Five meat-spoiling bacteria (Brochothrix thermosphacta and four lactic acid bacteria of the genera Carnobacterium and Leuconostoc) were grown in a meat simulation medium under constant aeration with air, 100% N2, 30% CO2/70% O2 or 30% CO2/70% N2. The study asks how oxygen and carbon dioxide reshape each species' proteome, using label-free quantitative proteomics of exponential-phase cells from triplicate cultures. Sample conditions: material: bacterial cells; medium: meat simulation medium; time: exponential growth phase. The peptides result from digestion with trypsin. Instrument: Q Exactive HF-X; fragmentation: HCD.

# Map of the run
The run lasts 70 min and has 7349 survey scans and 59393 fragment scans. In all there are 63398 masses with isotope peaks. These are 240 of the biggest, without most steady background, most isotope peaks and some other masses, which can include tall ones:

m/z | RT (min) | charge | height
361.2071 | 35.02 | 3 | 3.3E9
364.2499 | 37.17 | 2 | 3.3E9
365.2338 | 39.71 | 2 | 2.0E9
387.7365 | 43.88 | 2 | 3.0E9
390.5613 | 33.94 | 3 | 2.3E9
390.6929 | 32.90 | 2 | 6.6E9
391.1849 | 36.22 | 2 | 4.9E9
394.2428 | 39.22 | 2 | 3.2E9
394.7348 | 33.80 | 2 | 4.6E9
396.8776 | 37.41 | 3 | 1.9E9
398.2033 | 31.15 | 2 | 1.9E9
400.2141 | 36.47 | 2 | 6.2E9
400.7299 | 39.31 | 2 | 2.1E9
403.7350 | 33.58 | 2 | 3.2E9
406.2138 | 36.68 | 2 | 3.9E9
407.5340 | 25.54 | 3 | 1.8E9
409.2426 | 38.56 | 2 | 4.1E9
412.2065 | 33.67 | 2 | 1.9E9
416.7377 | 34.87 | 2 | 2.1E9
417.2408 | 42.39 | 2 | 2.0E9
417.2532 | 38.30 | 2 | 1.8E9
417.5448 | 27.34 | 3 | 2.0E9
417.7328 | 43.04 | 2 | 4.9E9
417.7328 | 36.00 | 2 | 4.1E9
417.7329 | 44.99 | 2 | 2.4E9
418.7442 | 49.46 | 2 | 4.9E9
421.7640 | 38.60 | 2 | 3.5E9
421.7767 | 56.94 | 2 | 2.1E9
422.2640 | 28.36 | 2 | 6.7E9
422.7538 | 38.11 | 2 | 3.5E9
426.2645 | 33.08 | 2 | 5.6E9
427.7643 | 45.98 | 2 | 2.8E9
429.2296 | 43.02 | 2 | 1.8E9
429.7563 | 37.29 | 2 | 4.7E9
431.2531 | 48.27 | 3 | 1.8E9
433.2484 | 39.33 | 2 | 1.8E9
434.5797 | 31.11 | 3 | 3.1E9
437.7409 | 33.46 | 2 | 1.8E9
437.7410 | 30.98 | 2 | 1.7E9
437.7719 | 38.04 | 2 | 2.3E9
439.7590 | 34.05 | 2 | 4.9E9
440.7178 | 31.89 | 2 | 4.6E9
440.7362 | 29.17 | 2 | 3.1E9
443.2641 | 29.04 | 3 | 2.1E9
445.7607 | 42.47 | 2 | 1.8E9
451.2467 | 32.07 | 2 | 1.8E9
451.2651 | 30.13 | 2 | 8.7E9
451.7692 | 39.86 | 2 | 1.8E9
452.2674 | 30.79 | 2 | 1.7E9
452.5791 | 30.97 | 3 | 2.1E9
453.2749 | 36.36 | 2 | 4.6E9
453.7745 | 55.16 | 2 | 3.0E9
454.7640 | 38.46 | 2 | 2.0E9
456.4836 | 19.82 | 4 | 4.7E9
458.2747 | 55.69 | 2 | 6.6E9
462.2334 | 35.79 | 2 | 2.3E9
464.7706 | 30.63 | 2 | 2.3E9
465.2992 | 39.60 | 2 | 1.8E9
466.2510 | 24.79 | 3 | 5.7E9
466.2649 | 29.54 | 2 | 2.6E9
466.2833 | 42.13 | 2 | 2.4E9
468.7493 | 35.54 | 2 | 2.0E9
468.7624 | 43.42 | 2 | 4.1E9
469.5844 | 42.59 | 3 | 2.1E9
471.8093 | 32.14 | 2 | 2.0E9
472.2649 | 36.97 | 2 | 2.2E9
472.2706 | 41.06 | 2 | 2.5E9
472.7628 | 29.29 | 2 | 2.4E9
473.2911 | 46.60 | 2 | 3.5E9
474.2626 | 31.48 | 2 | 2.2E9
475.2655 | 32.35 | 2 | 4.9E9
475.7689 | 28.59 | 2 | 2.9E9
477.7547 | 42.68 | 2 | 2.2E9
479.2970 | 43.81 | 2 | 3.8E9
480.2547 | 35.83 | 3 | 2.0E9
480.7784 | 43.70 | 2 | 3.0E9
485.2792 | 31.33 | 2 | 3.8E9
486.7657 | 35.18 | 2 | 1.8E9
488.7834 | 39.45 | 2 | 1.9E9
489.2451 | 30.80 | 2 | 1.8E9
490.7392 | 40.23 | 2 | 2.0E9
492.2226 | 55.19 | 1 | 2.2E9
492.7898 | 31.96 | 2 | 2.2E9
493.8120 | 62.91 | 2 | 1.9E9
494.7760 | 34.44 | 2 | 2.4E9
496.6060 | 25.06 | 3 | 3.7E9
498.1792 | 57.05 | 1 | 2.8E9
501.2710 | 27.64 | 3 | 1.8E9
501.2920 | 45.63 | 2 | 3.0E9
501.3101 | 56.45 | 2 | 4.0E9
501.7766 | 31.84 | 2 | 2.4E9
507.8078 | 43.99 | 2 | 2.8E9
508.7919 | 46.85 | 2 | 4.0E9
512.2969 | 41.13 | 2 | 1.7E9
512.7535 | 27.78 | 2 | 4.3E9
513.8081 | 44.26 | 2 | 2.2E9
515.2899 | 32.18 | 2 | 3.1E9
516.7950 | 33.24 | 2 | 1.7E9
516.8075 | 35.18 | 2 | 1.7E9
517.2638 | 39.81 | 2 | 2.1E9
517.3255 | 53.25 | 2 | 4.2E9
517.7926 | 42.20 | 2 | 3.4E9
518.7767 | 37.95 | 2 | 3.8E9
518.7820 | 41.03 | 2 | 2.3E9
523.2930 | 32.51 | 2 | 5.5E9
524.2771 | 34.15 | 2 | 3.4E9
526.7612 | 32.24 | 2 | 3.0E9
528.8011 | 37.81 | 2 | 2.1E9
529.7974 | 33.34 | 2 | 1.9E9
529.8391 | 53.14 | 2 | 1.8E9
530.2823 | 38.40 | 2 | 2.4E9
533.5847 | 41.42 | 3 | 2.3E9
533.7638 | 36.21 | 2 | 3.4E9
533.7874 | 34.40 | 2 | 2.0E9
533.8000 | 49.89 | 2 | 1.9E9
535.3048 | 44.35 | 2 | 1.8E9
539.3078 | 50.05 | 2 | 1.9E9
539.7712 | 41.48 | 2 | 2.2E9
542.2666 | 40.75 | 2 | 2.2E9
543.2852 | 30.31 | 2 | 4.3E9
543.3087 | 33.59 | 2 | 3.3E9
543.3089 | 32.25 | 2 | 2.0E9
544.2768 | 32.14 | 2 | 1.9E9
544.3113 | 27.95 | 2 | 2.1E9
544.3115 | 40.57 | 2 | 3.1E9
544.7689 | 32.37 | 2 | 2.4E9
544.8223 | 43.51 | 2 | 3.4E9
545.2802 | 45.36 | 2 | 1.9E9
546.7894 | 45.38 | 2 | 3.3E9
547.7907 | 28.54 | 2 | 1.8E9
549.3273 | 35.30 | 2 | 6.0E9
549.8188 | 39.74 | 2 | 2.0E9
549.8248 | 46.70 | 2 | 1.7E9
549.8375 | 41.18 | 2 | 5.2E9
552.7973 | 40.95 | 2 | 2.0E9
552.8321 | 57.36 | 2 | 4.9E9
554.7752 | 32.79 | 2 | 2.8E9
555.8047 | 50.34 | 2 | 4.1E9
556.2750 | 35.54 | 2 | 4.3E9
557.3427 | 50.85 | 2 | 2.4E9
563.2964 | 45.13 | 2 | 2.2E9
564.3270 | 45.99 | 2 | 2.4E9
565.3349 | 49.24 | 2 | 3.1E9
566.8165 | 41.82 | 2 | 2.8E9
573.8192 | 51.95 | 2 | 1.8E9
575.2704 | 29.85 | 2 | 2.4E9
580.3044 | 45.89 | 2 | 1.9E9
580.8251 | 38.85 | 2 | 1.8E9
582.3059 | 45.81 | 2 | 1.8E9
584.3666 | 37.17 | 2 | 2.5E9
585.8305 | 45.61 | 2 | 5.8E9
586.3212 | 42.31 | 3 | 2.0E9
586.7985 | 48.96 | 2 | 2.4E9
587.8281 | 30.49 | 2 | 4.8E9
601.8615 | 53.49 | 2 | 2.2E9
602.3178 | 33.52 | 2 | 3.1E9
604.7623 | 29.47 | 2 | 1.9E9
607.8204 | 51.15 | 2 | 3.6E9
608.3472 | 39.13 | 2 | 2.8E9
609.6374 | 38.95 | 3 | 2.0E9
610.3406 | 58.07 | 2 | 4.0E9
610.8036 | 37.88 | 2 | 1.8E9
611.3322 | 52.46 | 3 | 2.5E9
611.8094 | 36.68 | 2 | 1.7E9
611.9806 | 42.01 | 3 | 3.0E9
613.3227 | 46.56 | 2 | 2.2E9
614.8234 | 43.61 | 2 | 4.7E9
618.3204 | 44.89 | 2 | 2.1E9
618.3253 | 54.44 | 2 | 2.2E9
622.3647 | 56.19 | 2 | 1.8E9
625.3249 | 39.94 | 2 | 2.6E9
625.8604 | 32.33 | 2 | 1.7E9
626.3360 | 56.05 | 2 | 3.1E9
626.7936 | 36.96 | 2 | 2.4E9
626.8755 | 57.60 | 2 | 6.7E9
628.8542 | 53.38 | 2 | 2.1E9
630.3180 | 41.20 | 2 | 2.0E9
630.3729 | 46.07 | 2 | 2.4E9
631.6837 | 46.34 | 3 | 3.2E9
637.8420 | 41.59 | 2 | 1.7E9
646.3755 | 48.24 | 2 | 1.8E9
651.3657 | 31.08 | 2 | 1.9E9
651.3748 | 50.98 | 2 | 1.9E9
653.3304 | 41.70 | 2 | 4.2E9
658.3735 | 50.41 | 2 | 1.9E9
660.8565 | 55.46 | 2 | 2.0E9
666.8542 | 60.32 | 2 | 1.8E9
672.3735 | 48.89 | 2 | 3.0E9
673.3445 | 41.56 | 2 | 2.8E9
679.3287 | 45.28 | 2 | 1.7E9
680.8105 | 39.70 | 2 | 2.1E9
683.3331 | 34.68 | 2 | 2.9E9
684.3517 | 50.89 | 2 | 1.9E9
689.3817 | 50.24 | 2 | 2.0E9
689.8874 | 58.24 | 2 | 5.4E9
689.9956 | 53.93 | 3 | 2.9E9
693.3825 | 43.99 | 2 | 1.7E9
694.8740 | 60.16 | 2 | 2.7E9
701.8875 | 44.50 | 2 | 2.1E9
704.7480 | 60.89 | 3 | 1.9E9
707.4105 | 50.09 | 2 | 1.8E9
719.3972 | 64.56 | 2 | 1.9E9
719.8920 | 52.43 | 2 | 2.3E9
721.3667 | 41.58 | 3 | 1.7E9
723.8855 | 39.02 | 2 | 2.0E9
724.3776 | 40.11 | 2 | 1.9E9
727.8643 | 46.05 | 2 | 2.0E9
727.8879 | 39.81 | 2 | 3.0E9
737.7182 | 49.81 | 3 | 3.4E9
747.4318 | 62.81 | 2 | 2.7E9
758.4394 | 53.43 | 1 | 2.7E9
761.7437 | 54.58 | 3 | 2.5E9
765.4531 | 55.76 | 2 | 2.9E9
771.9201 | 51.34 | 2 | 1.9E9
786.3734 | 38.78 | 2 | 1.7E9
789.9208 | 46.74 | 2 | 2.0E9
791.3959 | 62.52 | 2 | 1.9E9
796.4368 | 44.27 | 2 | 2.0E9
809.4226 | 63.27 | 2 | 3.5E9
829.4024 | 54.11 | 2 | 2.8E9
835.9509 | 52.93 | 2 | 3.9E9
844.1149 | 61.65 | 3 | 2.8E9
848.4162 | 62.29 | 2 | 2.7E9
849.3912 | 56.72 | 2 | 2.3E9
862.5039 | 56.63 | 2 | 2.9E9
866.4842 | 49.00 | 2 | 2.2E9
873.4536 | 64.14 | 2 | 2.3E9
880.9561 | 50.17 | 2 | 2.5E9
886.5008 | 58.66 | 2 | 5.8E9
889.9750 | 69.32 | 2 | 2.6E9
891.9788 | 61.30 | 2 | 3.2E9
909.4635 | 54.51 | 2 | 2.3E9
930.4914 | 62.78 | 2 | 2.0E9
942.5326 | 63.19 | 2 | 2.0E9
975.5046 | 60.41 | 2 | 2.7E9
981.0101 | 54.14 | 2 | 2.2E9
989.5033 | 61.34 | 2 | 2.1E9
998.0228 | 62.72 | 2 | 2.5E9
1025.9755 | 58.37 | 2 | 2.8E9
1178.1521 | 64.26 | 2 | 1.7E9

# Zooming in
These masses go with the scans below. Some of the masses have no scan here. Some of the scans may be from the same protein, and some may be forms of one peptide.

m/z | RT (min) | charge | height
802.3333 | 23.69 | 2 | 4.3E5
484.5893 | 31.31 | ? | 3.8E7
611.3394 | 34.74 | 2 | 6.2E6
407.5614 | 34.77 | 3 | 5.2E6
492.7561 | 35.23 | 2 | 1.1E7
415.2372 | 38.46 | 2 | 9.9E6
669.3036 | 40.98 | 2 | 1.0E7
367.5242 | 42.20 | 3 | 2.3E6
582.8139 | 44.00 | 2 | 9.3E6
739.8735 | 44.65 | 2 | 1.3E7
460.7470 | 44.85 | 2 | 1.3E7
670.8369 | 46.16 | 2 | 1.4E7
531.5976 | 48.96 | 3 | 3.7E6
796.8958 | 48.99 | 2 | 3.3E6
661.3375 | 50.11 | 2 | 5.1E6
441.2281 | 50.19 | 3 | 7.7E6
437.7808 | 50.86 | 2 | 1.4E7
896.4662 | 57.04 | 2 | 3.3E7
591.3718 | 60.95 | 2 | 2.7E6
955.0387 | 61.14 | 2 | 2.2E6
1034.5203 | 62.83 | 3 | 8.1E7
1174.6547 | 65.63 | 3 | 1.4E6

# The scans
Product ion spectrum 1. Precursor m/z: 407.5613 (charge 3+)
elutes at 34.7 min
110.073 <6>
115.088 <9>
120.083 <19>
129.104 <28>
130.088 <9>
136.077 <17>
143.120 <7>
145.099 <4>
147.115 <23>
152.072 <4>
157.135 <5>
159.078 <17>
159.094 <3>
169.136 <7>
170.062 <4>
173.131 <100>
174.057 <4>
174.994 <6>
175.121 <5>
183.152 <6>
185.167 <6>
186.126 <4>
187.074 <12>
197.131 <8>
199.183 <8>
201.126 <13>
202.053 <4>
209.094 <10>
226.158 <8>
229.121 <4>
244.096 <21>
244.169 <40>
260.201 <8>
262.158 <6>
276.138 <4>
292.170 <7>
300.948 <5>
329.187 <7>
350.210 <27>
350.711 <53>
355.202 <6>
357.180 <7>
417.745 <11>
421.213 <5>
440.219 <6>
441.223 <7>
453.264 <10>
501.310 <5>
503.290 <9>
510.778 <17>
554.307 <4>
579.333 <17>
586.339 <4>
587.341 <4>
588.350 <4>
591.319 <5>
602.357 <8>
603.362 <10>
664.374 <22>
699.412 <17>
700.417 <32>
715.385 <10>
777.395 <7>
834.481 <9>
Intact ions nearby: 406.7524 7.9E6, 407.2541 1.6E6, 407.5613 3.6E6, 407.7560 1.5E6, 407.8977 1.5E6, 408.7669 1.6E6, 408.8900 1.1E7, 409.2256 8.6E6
Identified fragments:
147.115 → y(1) +K
244.169 → y(2) +P
501.310 → y(4) +KE
664.374 → y(5) +Y
834.481 → y(7) +GI
417.745 → y(7)²⁺
453.264 → y(8)²⁺ +A
510.778 → y(9)²⁺ +D
201.126 → b(2) +SL
129.104 → y(1)-H2O
130.088 → y(1)-NH3
226.158 → y(2)-H2O
355.202 → y(3)-H2O
173.131 → a(2)
244.096 → DAG internal
357.180 → LDAG internal
421.213 → YKE internal
136.077 → immonium Y
Sequences that fit:
  SLDAGIYKEPK: 99%

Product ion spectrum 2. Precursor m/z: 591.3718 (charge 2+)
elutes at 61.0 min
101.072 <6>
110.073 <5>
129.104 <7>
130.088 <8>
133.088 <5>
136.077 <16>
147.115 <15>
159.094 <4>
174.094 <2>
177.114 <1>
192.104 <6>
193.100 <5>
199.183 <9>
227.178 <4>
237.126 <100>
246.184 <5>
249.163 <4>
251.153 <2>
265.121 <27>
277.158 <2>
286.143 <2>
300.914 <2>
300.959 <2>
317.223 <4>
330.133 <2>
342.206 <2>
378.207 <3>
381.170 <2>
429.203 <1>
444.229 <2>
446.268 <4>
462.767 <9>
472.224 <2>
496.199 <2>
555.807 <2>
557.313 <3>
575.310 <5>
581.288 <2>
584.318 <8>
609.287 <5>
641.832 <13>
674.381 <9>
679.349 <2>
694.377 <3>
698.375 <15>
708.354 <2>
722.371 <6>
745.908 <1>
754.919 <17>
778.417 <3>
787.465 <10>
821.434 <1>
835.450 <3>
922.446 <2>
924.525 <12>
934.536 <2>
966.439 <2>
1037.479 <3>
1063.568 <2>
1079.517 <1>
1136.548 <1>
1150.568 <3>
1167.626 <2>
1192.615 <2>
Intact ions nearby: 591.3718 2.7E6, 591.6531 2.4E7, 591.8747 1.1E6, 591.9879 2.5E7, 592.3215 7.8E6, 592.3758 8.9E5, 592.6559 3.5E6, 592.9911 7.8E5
Identified fragments: no assignments
Sequences that fit: unknown

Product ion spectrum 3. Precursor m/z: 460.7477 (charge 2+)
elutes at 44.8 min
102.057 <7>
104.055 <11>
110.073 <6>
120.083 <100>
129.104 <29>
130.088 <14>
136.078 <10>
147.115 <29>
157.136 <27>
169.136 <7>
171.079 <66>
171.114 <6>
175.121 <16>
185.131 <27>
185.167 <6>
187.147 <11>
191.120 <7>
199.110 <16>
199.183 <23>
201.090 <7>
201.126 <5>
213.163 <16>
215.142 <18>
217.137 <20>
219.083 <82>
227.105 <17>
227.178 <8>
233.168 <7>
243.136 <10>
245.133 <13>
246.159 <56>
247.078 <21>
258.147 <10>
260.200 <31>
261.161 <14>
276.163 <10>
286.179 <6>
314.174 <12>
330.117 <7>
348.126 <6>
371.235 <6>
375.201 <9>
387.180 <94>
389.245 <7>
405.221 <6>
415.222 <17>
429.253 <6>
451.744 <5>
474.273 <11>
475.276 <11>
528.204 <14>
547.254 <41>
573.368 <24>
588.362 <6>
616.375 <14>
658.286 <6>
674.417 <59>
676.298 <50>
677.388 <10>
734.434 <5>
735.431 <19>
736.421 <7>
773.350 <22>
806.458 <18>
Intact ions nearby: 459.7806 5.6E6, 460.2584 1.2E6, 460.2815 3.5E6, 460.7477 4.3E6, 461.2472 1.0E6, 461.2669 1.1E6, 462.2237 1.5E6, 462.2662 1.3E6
Identified fragments:
147.115 → y(1) +K
260.200 → y(2) +I
389.245 → y(3) +E
573.368 → y(5) +LA
674.417 → y(6) +T
247.078 → b(2) +DM
348.126 → b(3) +T
129.104 → y(1)-H2O
130.088 → y(1)-NH3
371.235 → y(3)-H2O
330.117 → b(3)-H2O
219.083 → a(2)
451.744 → parent-H2O²⁺
286.179 → TLA internal
314.174 → LAE internal
415.222 → TLAE internal
102.057 → immonium E
104.055 → immonium M
Sequences that fit:
  DMTLAEIK: 98%

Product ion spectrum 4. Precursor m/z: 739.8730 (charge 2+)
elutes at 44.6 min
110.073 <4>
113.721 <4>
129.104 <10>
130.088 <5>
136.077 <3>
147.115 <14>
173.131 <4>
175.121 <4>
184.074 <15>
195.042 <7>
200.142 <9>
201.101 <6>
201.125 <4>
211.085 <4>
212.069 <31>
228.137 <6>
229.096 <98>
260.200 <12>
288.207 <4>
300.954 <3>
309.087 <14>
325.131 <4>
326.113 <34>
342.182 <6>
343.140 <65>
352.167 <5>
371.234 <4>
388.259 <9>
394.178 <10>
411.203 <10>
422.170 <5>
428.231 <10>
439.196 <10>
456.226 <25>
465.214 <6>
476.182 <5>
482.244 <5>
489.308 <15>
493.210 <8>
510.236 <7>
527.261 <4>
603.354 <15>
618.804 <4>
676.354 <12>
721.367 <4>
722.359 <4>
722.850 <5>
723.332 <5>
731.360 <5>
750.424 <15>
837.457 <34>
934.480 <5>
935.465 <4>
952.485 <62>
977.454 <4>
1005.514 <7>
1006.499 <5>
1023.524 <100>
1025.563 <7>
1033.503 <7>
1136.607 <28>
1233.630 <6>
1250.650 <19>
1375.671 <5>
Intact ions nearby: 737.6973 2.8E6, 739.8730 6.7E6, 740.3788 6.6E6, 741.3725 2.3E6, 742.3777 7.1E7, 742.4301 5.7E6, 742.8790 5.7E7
Identified fragments:
147.115 → y(1) +K
260.200 → y(2) +L
388.259 → y(3) +Q
489.308 → y(4) +T
603.354 → y(5) +N
750.424 → y(6) +F
837.457 → y(7) +S
952.485 → y(8) +D
1023.524 → y(9) +A
1136.607 → y(10) +L
1250.650 → y(11) +N
229.096 → b(2) +NN
343.140 → b(3) +N
456.226 → b(4) +L
527.261 → b(5) +A
129.104 → y(1)-H2O
130.088 → y(1)-NH3
371.234 → y(3)-NH3
934.480 → y(8)-H2O
935.465 → y(8)-NH3
1005.514 → y(9)-H2O
1006.499 → y(9)-NH3
1233.630 → y(11)-NH3
211.085 → b(2)-H2O
212.069 → b(2)-NH3
325.131 → b(3)-H2O
326.113 → b(3)-NH3
439.196 → b(4)-NH3
510.236 → b(5)-NH3
201.101 → a(2)
428.231 → a(4)
731.360 → parent-NH3²⁺
200.142 → NL-CO internal
228.137 → NL internal
342.182 → NNL internal
Sequences that fit:
  NNNLADSFNTQLK: 99%

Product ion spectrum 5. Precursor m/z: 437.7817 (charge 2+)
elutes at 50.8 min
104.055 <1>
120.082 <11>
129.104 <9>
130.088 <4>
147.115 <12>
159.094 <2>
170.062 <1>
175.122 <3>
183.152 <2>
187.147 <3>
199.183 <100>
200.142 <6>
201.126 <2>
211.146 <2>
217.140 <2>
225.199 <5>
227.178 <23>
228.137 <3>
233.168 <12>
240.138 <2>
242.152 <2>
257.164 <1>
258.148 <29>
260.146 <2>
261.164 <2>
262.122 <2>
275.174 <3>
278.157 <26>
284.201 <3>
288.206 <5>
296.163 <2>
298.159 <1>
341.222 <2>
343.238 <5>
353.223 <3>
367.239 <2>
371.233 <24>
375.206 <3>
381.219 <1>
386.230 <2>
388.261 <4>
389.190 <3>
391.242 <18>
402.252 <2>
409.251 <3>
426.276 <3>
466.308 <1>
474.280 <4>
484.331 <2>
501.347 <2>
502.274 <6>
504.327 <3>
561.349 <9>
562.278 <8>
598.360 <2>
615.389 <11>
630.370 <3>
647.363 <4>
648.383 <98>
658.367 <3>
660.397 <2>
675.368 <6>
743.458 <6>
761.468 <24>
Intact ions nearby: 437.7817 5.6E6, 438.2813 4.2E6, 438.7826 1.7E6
Identified fragments:
147.115 → y(1) +K
278.157 → y(2) +M
391.242 → y(3) +L
504.327 → y(4) +I
561.349 → y(5) +G
648.383 → y(6) +S
761.468 → y(7) +L
227.178 → b(2) +LL
371.233 → b(4) +SG
129.104 → y(1)-H2O
130.088 → y(1)-NH3
260.146 → y(2)-H2O
630.370 → y(6)-H2O
743.458 → y(7)-H2O
353.223 → b(4)-H2O
466.308 → b(5)-H2O
199.183 → a(2)
343.238 → a(4)
201.126 → LS internal
240.138 → LSG-H2O internal
258.148 → LSG internal
284.201 → GIL internal
104.055 → immonium M
Sequences that fit:
  LLSGILMK: 99%

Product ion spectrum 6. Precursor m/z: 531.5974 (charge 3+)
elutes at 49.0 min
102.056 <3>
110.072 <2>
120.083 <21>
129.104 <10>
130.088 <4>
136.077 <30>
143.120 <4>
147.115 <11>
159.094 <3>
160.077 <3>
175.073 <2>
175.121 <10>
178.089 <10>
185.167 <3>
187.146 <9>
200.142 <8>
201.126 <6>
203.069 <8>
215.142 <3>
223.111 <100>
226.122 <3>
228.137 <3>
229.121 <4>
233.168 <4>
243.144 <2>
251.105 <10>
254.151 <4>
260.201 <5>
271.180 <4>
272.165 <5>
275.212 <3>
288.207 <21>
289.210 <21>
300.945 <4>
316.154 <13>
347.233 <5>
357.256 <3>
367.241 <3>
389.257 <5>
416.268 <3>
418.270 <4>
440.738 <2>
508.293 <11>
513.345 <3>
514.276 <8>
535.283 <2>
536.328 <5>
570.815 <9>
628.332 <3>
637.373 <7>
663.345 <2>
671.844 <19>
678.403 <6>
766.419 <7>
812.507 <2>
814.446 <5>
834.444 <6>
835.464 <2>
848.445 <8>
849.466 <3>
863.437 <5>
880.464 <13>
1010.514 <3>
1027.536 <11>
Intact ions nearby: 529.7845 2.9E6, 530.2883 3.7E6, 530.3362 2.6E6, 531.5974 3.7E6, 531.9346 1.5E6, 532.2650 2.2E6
Identified fragments:
147.115 → y(1) +K
275.212 → y(2) +K
389.257 → y(3) +N
536.328 → y(4) +F
637.373 → y(5) +T
766.419 → y(6) +E
880.464 → y(7) +N
440.738 → y(7)²⁺
1027.536 → y(8) +F
514.276 → y(8)²⁺
570.815 → y(9)²⁺ +L
628.332 → y(10)²⁺ +D
671.844 → y(11)²⁺ +S
251.105 → b(2) +SY
129.104 → y(1)-H2O
130.088 → y(1)-NH3
863.437 → y(7)-NH3
1010.514 → y(8)-NH3
223.111 → a(2)
175.073 → SD-CO internal
201.126 → DL-CO internal
203.069 → SD internal
229.121 → DL internal
316.154 → SDL internal
102.056 → immonium E
120.083 → immonium F
136.077 → immonium Y
Sequences that fit:
  SYSDLFNETFNKK: 99%

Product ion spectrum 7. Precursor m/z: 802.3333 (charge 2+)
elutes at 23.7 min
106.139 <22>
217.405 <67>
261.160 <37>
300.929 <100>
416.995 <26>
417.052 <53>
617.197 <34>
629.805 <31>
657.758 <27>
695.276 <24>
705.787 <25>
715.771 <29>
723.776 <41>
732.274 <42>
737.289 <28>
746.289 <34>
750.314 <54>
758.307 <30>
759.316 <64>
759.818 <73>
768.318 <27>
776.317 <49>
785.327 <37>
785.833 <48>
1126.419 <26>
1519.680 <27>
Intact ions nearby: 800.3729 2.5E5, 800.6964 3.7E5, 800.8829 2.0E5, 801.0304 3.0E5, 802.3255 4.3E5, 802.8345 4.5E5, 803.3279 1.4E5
Identified fragments: no assignments
Sequences that fit: no reliable match

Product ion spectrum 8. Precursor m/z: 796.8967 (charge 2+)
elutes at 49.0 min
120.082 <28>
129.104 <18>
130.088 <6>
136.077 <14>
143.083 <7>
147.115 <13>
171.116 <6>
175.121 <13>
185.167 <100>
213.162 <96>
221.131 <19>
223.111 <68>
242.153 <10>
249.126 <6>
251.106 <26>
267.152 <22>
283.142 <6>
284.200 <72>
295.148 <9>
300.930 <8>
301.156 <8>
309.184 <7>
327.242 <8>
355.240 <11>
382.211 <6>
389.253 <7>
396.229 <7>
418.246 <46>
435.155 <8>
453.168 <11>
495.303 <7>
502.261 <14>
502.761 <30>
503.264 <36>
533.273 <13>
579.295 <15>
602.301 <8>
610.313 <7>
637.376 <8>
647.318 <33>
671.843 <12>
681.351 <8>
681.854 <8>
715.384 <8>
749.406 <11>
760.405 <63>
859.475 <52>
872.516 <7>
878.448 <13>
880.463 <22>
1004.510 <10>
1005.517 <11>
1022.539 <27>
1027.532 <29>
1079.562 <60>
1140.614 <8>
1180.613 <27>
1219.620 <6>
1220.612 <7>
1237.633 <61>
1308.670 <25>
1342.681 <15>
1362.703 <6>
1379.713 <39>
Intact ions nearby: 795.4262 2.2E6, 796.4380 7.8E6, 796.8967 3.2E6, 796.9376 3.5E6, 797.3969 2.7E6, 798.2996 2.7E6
Same neutral mass as scan 6, in a different charge state and at about the same time. The peaks in common include scan 6's b(2), y(1), y(3), y(5), y(7), y(8) and y(11)²⁺.
Identified fragments:
147.115 → y(1) +K
389.253 → y(3) +NK
637.376 → y(5) +TF
880.463 → y(7) +NE
1027.532 → y(8) +F
1140.614 → y(9) +L
1342.681 → y(11) +SD
671.843 → y(11)²⁺
251.106 → b(2) +SY
453.168 → b(4) +SD
129.104 → y(1)-H2O
130.088 → y(1)-NH3
1237.633 → y(10)-H2O
435.155 → b(4)-H2O
223.111 → a(2)
120.082 → immonium F
136.077 → immonium Y
Sequences that fit:
  SYSDLFNETFNKK: 99%
Probable second peptide in the scan: IVAAGTGYVLNDGSVR [z=2] - y(1) 175.121, b(2) 213.162, b(3) 284.200, b(4) 355.240, y(4) 418.246, y(5) 533.273, y(6) 647.318, y(7) 760.405, y(8) 859.475, y(9) 1022.539, y(10) 1079.562, y(11) 1180.613, y(13) 1308.670, y(14) 1379.713

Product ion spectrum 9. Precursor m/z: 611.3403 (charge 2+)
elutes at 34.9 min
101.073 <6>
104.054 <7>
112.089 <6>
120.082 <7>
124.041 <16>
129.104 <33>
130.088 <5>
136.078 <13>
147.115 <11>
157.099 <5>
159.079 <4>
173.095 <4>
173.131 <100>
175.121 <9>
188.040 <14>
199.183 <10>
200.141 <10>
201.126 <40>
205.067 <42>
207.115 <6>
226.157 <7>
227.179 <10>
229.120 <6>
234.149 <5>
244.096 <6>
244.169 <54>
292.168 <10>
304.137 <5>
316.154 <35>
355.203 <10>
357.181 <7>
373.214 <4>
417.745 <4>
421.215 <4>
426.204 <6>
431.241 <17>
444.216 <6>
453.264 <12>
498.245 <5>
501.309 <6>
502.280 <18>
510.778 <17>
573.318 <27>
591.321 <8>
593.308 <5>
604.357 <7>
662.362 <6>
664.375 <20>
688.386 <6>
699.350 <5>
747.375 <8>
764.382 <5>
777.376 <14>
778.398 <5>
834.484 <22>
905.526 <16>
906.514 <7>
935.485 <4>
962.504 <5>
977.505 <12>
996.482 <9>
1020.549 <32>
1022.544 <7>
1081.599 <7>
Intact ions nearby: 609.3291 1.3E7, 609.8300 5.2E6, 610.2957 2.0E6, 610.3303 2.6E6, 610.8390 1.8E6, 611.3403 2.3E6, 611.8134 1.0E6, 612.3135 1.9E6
Identified fragments:
147.115 → y(1) +K
244.169 → y(2) +P
373.214 → y(3) +E
501.309 → y(4) +K
664.375 → y(5) +Y
834.484 → y(7) +GI
417.745 → y(7)²⁺
905.526 → y(8) +A
453.264 → y(8)²⁺
1020.549 → y(9) +D
510.778 → y(9)²⁺
201.126 → b(2) +SL
316.154 → b(3) +D
444.216 → b(5) +AG
977.505 → b(9)
129.104 → y(1)-H2O
130.088 → y(1)-NH3
226.157 → y(2)-H2O
355.203 → y(3)-H2O
426.204 → b(5)-H2O
173.131 → a(2)
229.120 → LD internal
244.096 → DAG internal
292.168 → YK internal
357.181 → LDAG internal
421.215 → YKE internal
136.078 → immonium Y
Sequences that fit:
  SLDAGIYKEPK picked at isotope +1: 99%

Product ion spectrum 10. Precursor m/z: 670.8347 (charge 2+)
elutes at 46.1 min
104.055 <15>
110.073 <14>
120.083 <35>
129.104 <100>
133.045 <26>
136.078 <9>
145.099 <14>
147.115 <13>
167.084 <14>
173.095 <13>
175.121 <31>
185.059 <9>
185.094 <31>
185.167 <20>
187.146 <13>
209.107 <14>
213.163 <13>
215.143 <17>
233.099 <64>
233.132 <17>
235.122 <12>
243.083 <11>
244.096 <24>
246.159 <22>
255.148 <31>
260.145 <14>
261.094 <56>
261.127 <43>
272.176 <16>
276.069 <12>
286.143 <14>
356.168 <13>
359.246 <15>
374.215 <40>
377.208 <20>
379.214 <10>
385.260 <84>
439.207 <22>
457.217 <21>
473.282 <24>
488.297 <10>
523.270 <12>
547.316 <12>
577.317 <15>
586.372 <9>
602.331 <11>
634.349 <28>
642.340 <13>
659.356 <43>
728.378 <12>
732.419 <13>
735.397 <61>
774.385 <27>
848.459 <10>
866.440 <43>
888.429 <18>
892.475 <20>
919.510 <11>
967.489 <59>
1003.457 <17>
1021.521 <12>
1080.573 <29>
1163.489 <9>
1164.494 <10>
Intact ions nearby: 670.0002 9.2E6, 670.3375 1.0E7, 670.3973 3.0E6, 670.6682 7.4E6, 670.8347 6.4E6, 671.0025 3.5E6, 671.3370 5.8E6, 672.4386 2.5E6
Identified fragments:
147.115 → y(1) +K
377.208 → y(3) +TE
547.316 → y(5) +GL
634.349 → y(6) +S
735.397 → y(7) +T
866.440 → y(8) +M
967.489 → y(9) +T
1080.573 → y(10) +L
261.094 → b(2) +EM
129.104 → y(1)-H2O
243.083 → b(2)-H2O
356.168 → b(3)-H2O
457.217 → b(4)-H2O
233.099 → a(2)
104.055 → immonium M
Sequences that fit:
  EMLTMTSGLTEK: 99%

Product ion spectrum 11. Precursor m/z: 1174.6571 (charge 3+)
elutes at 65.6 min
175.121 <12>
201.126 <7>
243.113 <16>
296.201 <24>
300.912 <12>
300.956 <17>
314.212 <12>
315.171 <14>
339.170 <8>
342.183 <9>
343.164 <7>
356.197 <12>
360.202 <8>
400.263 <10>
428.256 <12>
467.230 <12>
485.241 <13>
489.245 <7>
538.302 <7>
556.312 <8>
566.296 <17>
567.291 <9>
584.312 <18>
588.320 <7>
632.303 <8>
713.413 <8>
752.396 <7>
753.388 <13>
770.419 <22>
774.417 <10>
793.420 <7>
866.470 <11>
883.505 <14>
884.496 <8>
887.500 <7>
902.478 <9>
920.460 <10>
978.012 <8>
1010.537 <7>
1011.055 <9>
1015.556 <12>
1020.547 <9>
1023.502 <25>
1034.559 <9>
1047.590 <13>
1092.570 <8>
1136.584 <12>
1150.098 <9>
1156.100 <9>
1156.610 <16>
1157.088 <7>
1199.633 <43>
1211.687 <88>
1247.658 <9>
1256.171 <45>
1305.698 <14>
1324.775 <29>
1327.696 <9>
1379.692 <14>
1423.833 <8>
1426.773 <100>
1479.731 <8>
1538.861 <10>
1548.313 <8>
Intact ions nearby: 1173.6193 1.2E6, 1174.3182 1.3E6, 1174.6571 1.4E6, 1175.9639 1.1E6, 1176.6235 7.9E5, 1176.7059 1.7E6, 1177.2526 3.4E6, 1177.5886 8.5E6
Identified fragments: no assignments
Sequences that fit: unidentified

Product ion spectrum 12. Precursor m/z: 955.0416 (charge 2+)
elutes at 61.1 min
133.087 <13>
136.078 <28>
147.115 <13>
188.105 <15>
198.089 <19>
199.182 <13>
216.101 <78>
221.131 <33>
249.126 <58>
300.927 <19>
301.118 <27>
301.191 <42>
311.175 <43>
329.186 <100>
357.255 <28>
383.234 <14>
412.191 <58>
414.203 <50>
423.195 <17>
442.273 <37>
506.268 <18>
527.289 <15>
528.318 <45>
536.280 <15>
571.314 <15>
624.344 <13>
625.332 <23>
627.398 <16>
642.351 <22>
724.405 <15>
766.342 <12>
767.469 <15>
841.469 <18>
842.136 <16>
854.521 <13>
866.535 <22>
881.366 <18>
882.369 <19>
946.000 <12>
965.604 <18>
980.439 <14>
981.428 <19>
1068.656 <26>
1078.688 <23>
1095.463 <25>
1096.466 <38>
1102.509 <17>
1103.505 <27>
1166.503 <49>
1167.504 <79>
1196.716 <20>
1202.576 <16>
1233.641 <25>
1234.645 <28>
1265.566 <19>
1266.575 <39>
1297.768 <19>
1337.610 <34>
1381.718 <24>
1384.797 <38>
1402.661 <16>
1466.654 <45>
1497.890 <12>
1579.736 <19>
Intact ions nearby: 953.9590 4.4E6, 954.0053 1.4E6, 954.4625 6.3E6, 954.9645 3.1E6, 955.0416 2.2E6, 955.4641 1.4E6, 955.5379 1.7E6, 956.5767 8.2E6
Identified fragments:
147.115 → y(1) +K
357.255 → y(3) +PI
528.318 → y(5) +GN
627.398 → y(6) +V
854.521 → y(8) +NL
1068.656 → y(10) +LT
1196.716 → y(11) +Q
1297.768 → y(12) +T
1384.797 → y(13) +S
1497.890 → y(14) +L
249.126 → b(2) +TF
412.191 → b(3) +Y
221.131 → a(2)
136.078 → immonium Y
Sequences that fit:
  TFYLSTQLTNLVGNPIK: 99%
Probable second peptide in the scan: NTLIEAVADVDDDLM[Oxidation]EK [z=2] - b(2) 216.101, b(3) 329.186, y(3) 423.195, b(4) 442.273, y(4) 536.280, b(5) 571.314, b(6) 642.351, y(6) 766.342, y(7) 881.366, y(8) 980.439, y(9) 1095.463, y(10) 1166.503, y(11) 1265.566

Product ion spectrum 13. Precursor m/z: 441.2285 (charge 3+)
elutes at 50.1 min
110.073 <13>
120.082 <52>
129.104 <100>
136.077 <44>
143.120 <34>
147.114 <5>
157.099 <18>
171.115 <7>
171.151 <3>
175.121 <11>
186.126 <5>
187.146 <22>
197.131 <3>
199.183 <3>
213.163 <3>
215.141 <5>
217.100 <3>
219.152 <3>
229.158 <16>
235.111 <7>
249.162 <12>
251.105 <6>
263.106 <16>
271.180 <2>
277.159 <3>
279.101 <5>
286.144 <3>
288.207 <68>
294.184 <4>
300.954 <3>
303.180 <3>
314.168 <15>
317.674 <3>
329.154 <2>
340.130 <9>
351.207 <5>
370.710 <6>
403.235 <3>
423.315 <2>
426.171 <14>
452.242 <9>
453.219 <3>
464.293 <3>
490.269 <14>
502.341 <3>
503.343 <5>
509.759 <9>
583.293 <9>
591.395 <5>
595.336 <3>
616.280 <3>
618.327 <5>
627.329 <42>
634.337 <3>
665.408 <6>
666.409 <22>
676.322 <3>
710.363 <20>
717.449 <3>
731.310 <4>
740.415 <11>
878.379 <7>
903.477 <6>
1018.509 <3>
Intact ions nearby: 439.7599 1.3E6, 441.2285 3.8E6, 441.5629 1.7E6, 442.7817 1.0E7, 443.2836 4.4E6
Identified fragments:
175.121 → y(1) +R
288.207 → y(2) +I
403.235 → y(3) +D
490.269 → y(4) +S
627.329 → y(5) +H
314.168 → y(5)²⁺
740.415 → y(6) +I
370.710 → y(6)²⁺
903.477 → y(7) +Y
452.242 → y(7)²⁺
1018.509 → y(8) +D
509.759 → y(8)²⁺
583.293 → y(9)²⁺ +F
157.099 → b(2) +GV
271.180 → y(2)-NH3
129.104 → a(2)
235.111 → FD-CO internal
249.162 → YI-CO internal
251.105 → DY-CO internal
263.106 → FD internal
277.159 → YI internal
279.101 → DY internal
340.130 → HSD internal
426.171 → FDY internal
110.073 → immonium H
120.082 → immonium F
136.077 → immonium Y
Sequences that fit:
  GVFDYIHSDIR: 99%

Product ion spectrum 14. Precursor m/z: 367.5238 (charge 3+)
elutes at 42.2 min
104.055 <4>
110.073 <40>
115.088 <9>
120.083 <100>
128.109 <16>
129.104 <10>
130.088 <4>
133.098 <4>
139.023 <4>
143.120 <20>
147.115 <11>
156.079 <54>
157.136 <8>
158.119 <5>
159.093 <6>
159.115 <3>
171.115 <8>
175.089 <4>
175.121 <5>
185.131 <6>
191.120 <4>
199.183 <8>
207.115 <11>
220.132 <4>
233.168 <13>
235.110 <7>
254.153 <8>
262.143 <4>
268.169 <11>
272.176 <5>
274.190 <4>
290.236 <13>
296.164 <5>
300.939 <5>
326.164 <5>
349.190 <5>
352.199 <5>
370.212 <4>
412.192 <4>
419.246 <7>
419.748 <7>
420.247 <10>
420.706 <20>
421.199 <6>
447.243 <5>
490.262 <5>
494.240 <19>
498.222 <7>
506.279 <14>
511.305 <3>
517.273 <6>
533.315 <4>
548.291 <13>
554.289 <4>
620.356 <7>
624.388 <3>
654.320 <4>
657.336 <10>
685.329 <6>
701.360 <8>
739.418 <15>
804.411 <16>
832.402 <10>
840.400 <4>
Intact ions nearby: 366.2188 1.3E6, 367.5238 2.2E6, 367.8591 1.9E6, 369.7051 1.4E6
Identified fragments:
156.079 → y(1) +H
498.222 → y(4) +PNM
654.320 → y(5) +R
840.400 → y(6) +W
420.706 → y(6)²⁺
494.240 → y(7)²⁺ +F
447.243 → b(3) +IFW
412.192 → y(6)-NH3²⁺
233.168 → a(2)
419.246 → a(3)
490.262 → FWR internal
554.289 → WRPN internal
104.055 → immonium M
110.073 → immonium H
120.083 → immonium F
159.093 → immonium W
Sequences that fit:
  IFWRPNMH: 98%

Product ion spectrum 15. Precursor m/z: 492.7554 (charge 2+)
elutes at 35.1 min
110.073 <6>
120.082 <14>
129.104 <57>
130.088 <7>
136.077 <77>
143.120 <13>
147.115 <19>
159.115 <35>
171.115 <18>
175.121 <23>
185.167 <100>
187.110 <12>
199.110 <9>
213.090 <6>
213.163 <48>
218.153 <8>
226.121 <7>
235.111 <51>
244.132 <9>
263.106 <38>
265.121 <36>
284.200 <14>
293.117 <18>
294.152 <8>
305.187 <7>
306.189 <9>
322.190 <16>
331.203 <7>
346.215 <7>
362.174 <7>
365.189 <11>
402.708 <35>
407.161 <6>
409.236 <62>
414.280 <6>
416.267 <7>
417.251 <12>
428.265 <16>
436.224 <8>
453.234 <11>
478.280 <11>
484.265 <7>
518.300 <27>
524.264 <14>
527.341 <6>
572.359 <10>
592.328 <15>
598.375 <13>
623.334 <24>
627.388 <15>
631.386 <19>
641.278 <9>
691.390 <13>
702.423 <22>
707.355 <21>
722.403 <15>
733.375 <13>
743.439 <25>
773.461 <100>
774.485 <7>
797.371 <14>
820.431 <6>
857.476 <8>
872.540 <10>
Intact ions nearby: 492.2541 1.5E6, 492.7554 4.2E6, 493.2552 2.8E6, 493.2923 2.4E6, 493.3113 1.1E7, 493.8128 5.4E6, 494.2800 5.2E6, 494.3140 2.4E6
Identified fragments:
175.121 → y(1) +R
409.236 → y(3) +PH
524.264 → y(4) +D
623.334 → y(5) +V
722.403 → y(6) +V
263.106 → b(2) +DF
362.174 → b(3) +V
235.111 → a(2)
110.073 → immonium H
120.082 → immonium F
Sequences that fit:
  DFVVDPHR: 98%
Probable second peptide in the scan: IVAAITAQAK [z=2] - y(1) 147.115, b(2) 213.163, y(2) 218.153, b(3) 284.200, y(3) 346.215, y(4) 417.251, y(5) 518.300, y(6) 631.386, y(7) 702.423, y(8) 773.461

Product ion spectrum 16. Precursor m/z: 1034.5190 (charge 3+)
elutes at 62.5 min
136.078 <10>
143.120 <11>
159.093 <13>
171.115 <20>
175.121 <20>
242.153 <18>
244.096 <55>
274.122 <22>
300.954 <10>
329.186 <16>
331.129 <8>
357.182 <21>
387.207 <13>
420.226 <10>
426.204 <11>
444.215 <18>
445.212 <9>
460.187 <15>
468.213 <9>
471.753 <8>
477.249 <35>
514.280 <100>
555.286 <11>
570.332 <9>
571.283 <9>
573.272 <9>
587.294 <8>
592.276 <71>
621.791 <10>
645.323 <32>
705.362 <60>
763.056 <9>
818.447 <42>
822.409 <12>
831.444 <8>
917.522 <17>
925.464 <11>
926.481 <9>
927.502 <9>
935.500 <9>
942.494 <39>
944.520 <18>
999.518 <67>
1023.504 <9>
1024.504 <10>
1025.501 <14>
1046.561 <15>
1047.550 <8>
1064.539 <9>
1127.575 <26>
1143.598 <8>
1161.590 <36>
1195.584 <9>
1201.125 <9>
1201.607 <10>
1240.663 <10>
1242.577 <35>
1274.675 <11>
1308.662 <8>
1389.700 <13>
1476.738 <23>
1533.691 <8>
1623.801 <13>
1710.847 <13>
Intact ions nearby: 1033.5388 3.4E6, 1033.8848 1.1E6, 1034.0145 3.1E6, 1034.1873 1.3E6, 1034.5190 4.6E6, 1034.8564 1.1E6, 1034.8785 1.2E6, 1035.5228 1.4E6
Identified fragments:
175.121 → y(1) +R
1242.577 → y(10)
621.791 → y(10)²⁺
1533.691 → y(12) +YQ
171.115 → b(2) +AV
242.153 → b(3) +A
143.120 → a(2)
136.078 → immonium Y
Sequences that fit:
  AVAPENTLPAFEAALAYQPDMLEMDVHR picked at isotope +2: 55%

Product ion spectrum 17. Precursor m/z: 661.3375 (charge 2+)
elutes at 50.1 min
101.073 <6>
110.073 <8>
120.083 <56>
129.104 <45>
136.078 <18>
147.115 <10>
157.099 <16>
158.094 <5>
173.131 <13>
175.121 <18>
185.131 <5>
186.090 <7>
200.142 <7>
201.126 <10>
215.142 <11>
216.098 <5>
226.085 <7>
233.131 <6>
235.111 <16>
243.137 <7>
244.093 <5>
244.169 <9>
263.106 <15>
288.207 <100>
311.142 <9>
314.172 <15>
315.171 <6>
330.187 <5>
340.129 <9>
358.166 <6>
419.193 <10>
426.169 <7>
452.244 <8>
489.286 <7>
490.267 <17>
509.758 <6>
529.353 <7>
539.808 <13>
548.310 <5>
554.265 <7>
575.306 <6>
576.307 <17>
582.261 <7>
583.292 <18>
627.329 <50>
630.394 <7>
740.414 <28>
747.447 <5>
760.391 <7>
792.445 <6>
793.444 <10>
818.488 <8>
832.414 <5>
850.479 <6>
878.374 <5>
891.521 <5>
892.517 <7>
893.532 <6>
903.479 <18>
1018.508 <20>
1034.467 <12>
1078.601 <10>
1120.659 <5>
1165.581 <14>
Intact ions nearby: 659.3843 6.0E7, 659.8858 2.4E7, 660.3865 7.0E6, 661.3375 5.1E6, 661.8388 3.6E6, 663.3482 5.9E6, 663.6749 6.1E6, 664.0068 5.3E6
The same neutral mass as scan 13, in a different charge state and at about the same time. Recurring here: that scan's y(4), y(5), y(6), y(7), y(7)²⁺, y(8), y(8)²⁺ and y(9)²⁺.
Identified fragments:
175.121 → y(1) +R
288.207 → y(2) +I
490.267 → y(4) +SD
627.329 → y(5) +H
740.414 → y(6) +I
903.479 → y(7) +Y
452.244 → y(7)²⁺
1018.508 → y(8) +D
509.758 → y(8)²⁺
1165.581 → y(9) +F
583.292 → y(9)²⁺
157.099 → b(2) +GV
419.193 → b(4) +FD
582.261 → b(5) +Y
832.414 → b(7) +IH
1034.467 → b(9) +SD
158.094 → y(1)-NH3
129.104 → a(2)
554.265 → a(5)
235.111 → FD-CO internal
263.106 → FD internal
340.129 → HSD internal
426.169 → FDY internal
110.073 → immonium H
120.083 → immonium F
136.078 → immonium Y
Sequences that fit:
  GVFDYIHSDIR: 99%

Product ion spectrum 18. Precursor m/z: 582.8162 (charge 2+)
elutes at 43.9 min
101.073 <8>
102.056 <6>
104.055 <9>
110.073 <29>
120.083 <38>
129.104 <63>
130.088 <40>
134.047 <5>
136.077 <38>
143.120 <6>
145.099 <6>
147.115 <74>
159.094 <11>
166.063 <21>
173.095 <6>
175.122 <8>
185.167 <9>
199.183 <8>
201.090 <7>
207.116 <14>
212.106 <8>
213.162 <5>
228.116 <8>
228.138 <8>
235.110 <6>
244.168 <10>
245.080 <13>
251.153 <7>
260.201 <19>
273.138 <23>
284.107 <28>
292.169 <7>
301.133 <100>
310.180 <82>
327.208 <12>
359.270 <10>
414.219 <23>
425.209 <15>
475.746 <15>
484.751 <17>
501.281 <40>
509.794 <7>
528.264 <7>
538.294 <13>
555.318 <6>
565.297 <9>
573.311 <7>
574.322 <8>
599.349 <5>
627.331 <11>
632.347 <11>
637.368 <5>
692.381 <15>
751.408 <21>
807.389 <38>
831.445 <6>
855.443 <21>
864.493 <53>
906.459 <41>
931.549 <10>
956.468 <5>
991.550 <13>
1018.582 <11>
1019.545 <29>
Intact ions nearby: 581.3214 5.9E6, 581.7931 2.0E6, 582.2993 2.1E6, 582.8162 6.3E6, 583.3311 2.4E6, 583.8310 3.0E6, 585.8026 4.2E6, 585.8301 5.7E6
Identified fragments:
147.115 → y(1) +K
310.180 → y(2) +Y
425.209 → y(3) +D
538.294 → y(4) +L
637.368 → y(5) +V
751.408 → y(6) +N
864.493 → y(7) +L
501.281 → y(8)²⁺ +H
301.133 → b(2) +YH
414.219 → b(3) +L
528.264 → b(4) +N
627.331 → b(5) +V
855.443 → b(7) +LD
129.104 → y(1)-H2O
130.088 → y(1)-NH3
292.169 → y(2)-H2O
273.138 → a(2)
185.167 → VL-CO internal
213.162 → VL internal
228.138 → LN internal
251.153 → HL internal
327.208 → LNV internal
110.073 → immonium H
136.077 → immonium Y
Sequences that fit:
  YHLNVLDYK: 99%

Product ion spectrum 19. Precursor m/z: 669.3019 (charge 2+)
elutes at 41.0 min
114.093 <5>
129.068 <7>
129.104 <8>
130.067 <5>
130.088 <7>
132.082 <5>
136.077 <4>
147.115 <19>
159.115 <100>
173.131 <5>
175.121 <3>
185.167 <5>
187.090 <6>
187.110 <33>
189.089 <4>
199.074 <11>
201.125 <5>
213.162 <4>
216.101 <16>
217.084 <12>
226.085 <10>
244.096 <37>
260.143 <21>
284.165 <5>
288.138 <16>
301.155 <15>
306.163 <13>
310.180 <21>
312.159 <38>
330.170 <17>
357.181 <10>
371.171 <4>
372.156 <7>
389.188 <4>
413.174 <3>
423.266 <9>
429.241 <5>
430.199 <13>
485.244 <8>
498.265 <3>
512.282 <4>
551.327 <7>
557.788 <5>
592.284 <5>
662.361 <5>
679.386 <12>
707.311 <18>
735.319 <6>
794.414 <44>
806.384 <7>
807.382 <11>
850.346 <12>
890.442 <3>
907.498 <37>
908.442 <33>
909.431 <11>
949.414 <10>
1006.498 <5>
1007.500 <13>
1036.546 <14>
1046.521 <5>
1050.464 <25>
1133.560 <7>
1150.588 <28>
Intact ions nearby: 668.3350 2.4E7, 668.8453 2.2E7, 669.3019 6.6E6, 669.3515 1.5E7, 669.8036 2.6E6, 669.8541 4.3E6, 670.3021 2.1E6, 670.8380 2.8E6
Identified fragments:
175.121 → y(1) +R
306.163 → y(2) +M
735.319 → y(6)
850.346 → y(7) +D
949.414 → y(8) +V
1050.464 → y(9) +T
288.138 → b(2) +TW
389.188 → b(3) +T
260.143 → a(2)
Sequences that fit:
  TWTVDNEADMR: 90%

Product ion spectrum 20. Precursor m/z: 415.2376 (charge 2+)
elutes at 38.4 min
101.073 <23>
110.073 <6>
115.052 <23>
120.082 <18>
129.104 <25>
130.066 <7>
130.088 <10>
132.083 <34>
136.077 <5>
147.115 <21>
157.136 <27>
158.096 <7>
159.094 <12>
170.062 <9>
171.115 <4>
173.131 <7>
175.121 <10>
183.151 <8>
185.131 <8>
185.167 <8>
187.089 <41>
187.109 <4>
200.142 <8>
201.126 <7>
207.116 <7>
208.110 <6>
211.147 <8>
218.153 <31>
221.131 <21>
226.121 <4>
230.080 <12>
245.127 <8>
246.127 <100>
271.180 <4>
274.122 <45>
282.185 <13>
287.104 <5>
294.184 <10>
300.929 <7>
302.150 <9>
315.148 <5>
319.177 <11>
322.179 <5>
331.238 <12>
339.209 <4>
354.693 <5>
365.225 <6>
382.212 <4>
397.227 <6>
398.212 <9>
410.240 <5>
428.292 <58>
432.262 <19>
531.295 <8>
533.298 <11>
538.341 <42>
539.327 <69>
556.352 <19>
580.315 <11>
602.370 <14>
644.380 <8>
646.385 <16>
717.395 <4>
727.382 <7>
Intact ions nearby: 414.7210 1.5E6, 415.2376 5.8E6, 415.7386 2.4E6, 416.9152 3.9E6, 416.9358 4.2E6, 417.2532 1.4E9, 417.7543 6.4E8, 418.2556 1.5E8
Identified fragments:
147.115 → y(1) +K
218.153 → y(2) +A
331.238 → y(3) +L
428.292 → y(4) +P
556.352 → y(5) +Q
274.122 → b(2) +SW
129.104 → y(1)-H2O
130.088 → y(1)-NH3
200.142 → y(2)-H2O
201.126 → y(2)-NH3
539.327 → y(5)-NH3
246.127 → a(2)
282.185 → PLA internal
339.209 → QPL internal
101.073 → immonium Q
159.094 → immonium W
Sequences that fit:
  SWQPLAK: 99%

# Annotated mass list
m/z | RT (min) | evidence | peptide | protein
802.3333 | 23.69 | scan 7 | unknown | -
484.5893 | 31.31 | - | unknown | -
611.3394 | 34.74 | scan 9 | SLDAGIYKEPK picked at isotope +1 | Glycerophosphodiester phosphodiesterase (A0A9Q3XV56)
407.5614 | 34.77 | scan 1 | SLDAGIYKEPK | Glycerophosphodiester phosphodiesterase (A0A9Q3XV56)
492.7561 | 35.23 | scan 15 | DFVVDPHR | Beta-lactamase class C and other penicillin binding proteins (A0A9Q3XUF8)
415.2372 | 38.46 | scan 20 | SWQPLAK | a variant or close relative of Beta-lactamase class C and other penicillin binding proteins (A0A9Q3XUF8)
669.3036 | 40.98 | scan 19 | TWTVDNEADMR | Glycerophosphodiester phosphodiesterase (A0A9Q3XV56)
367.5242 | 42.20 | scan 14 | IFWRPNMH | Glycerophosphodiester phosphodiesterase (A0A9Q3XV56)
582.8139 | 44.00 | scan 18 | YHLNVLDYK | Beta-lactamase class C and other penicillin binding proteins (A0A9Q3XUF8)
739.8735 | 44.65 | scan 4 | NNNLADSFNTQLK | Beta-lactamase class C and other penicillin binding proteins (A0A9Q3XUF8)
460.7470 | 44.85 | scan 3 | DMTLAEIK | Glycerophosphodiester phosphodiesterase (A0A9Q3XV56)
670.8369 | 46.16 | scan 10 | EMLTMTSGLTEK | Beta-lactamase class C and other penicillin binding proteins (A0A9Q3XUF8)
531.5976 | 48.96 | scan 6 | SYSDLFNETFNKK | Beta-lactamase class C and other penicillin binding proteins (A0A9Q3XUF8)
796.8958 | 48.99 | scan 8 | SYSDLFNETFNKK | Beta-lactamase class C and other penicillin binding proteins (A0A9Q3XUF8)
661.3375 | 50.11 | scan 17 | GVFDYIHSDIR | Glycerophosphodiester phosphodiesterase (A0A9Q3XV56)
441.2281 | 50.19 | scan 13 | GVFDYIHSDIR | Glycerophosphodiester phosphodiesterase (A0A9Q3XV56)
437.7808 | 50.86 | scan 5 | LLSGILMK | Beta-lactamase class C and other penicillin binding proteins (A0A9Q3XUF8)
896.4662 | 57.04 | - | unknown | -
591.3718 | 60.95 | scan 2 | unknown | -
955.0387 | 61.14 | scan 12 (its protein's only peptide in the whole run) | TFYLSTQLTNLVGNPIK | SN-glycerol-3-phosphate transport system permease protein UgpA (TC 3.A.1.1.3) (A0ABM9V559) (rests on one peptide)
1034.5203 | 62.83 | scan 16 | AVAPENTLPAFEAALAYQPDMLEMDVHR picked at isotope +2 (uncertain) | Glycerophosphodiester phosphodiesterase (A0A9Q3XV56), if the peptide is right
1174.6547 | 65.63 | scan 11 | unknown | -

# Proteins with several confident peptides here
- Scans 1, 3, 9, 13, 14, 17 and 19: 5 peptides of Glycerophosphodiester phosphodiesterase (KIJ12_03525, A0A9Q3XV56). These scans cover residues 68-86, 182-192, 200-207 and 210-220 of its 251 residues. Scan 16 may belong here too.
- Scans 4, 5, 6, 8, 10, 15, 18 and 20: 7 peptides of Beta-lactamase class C and other penicillin binding proteins (C122C_0960, A0A9Q3XUF8) or of its close relatives.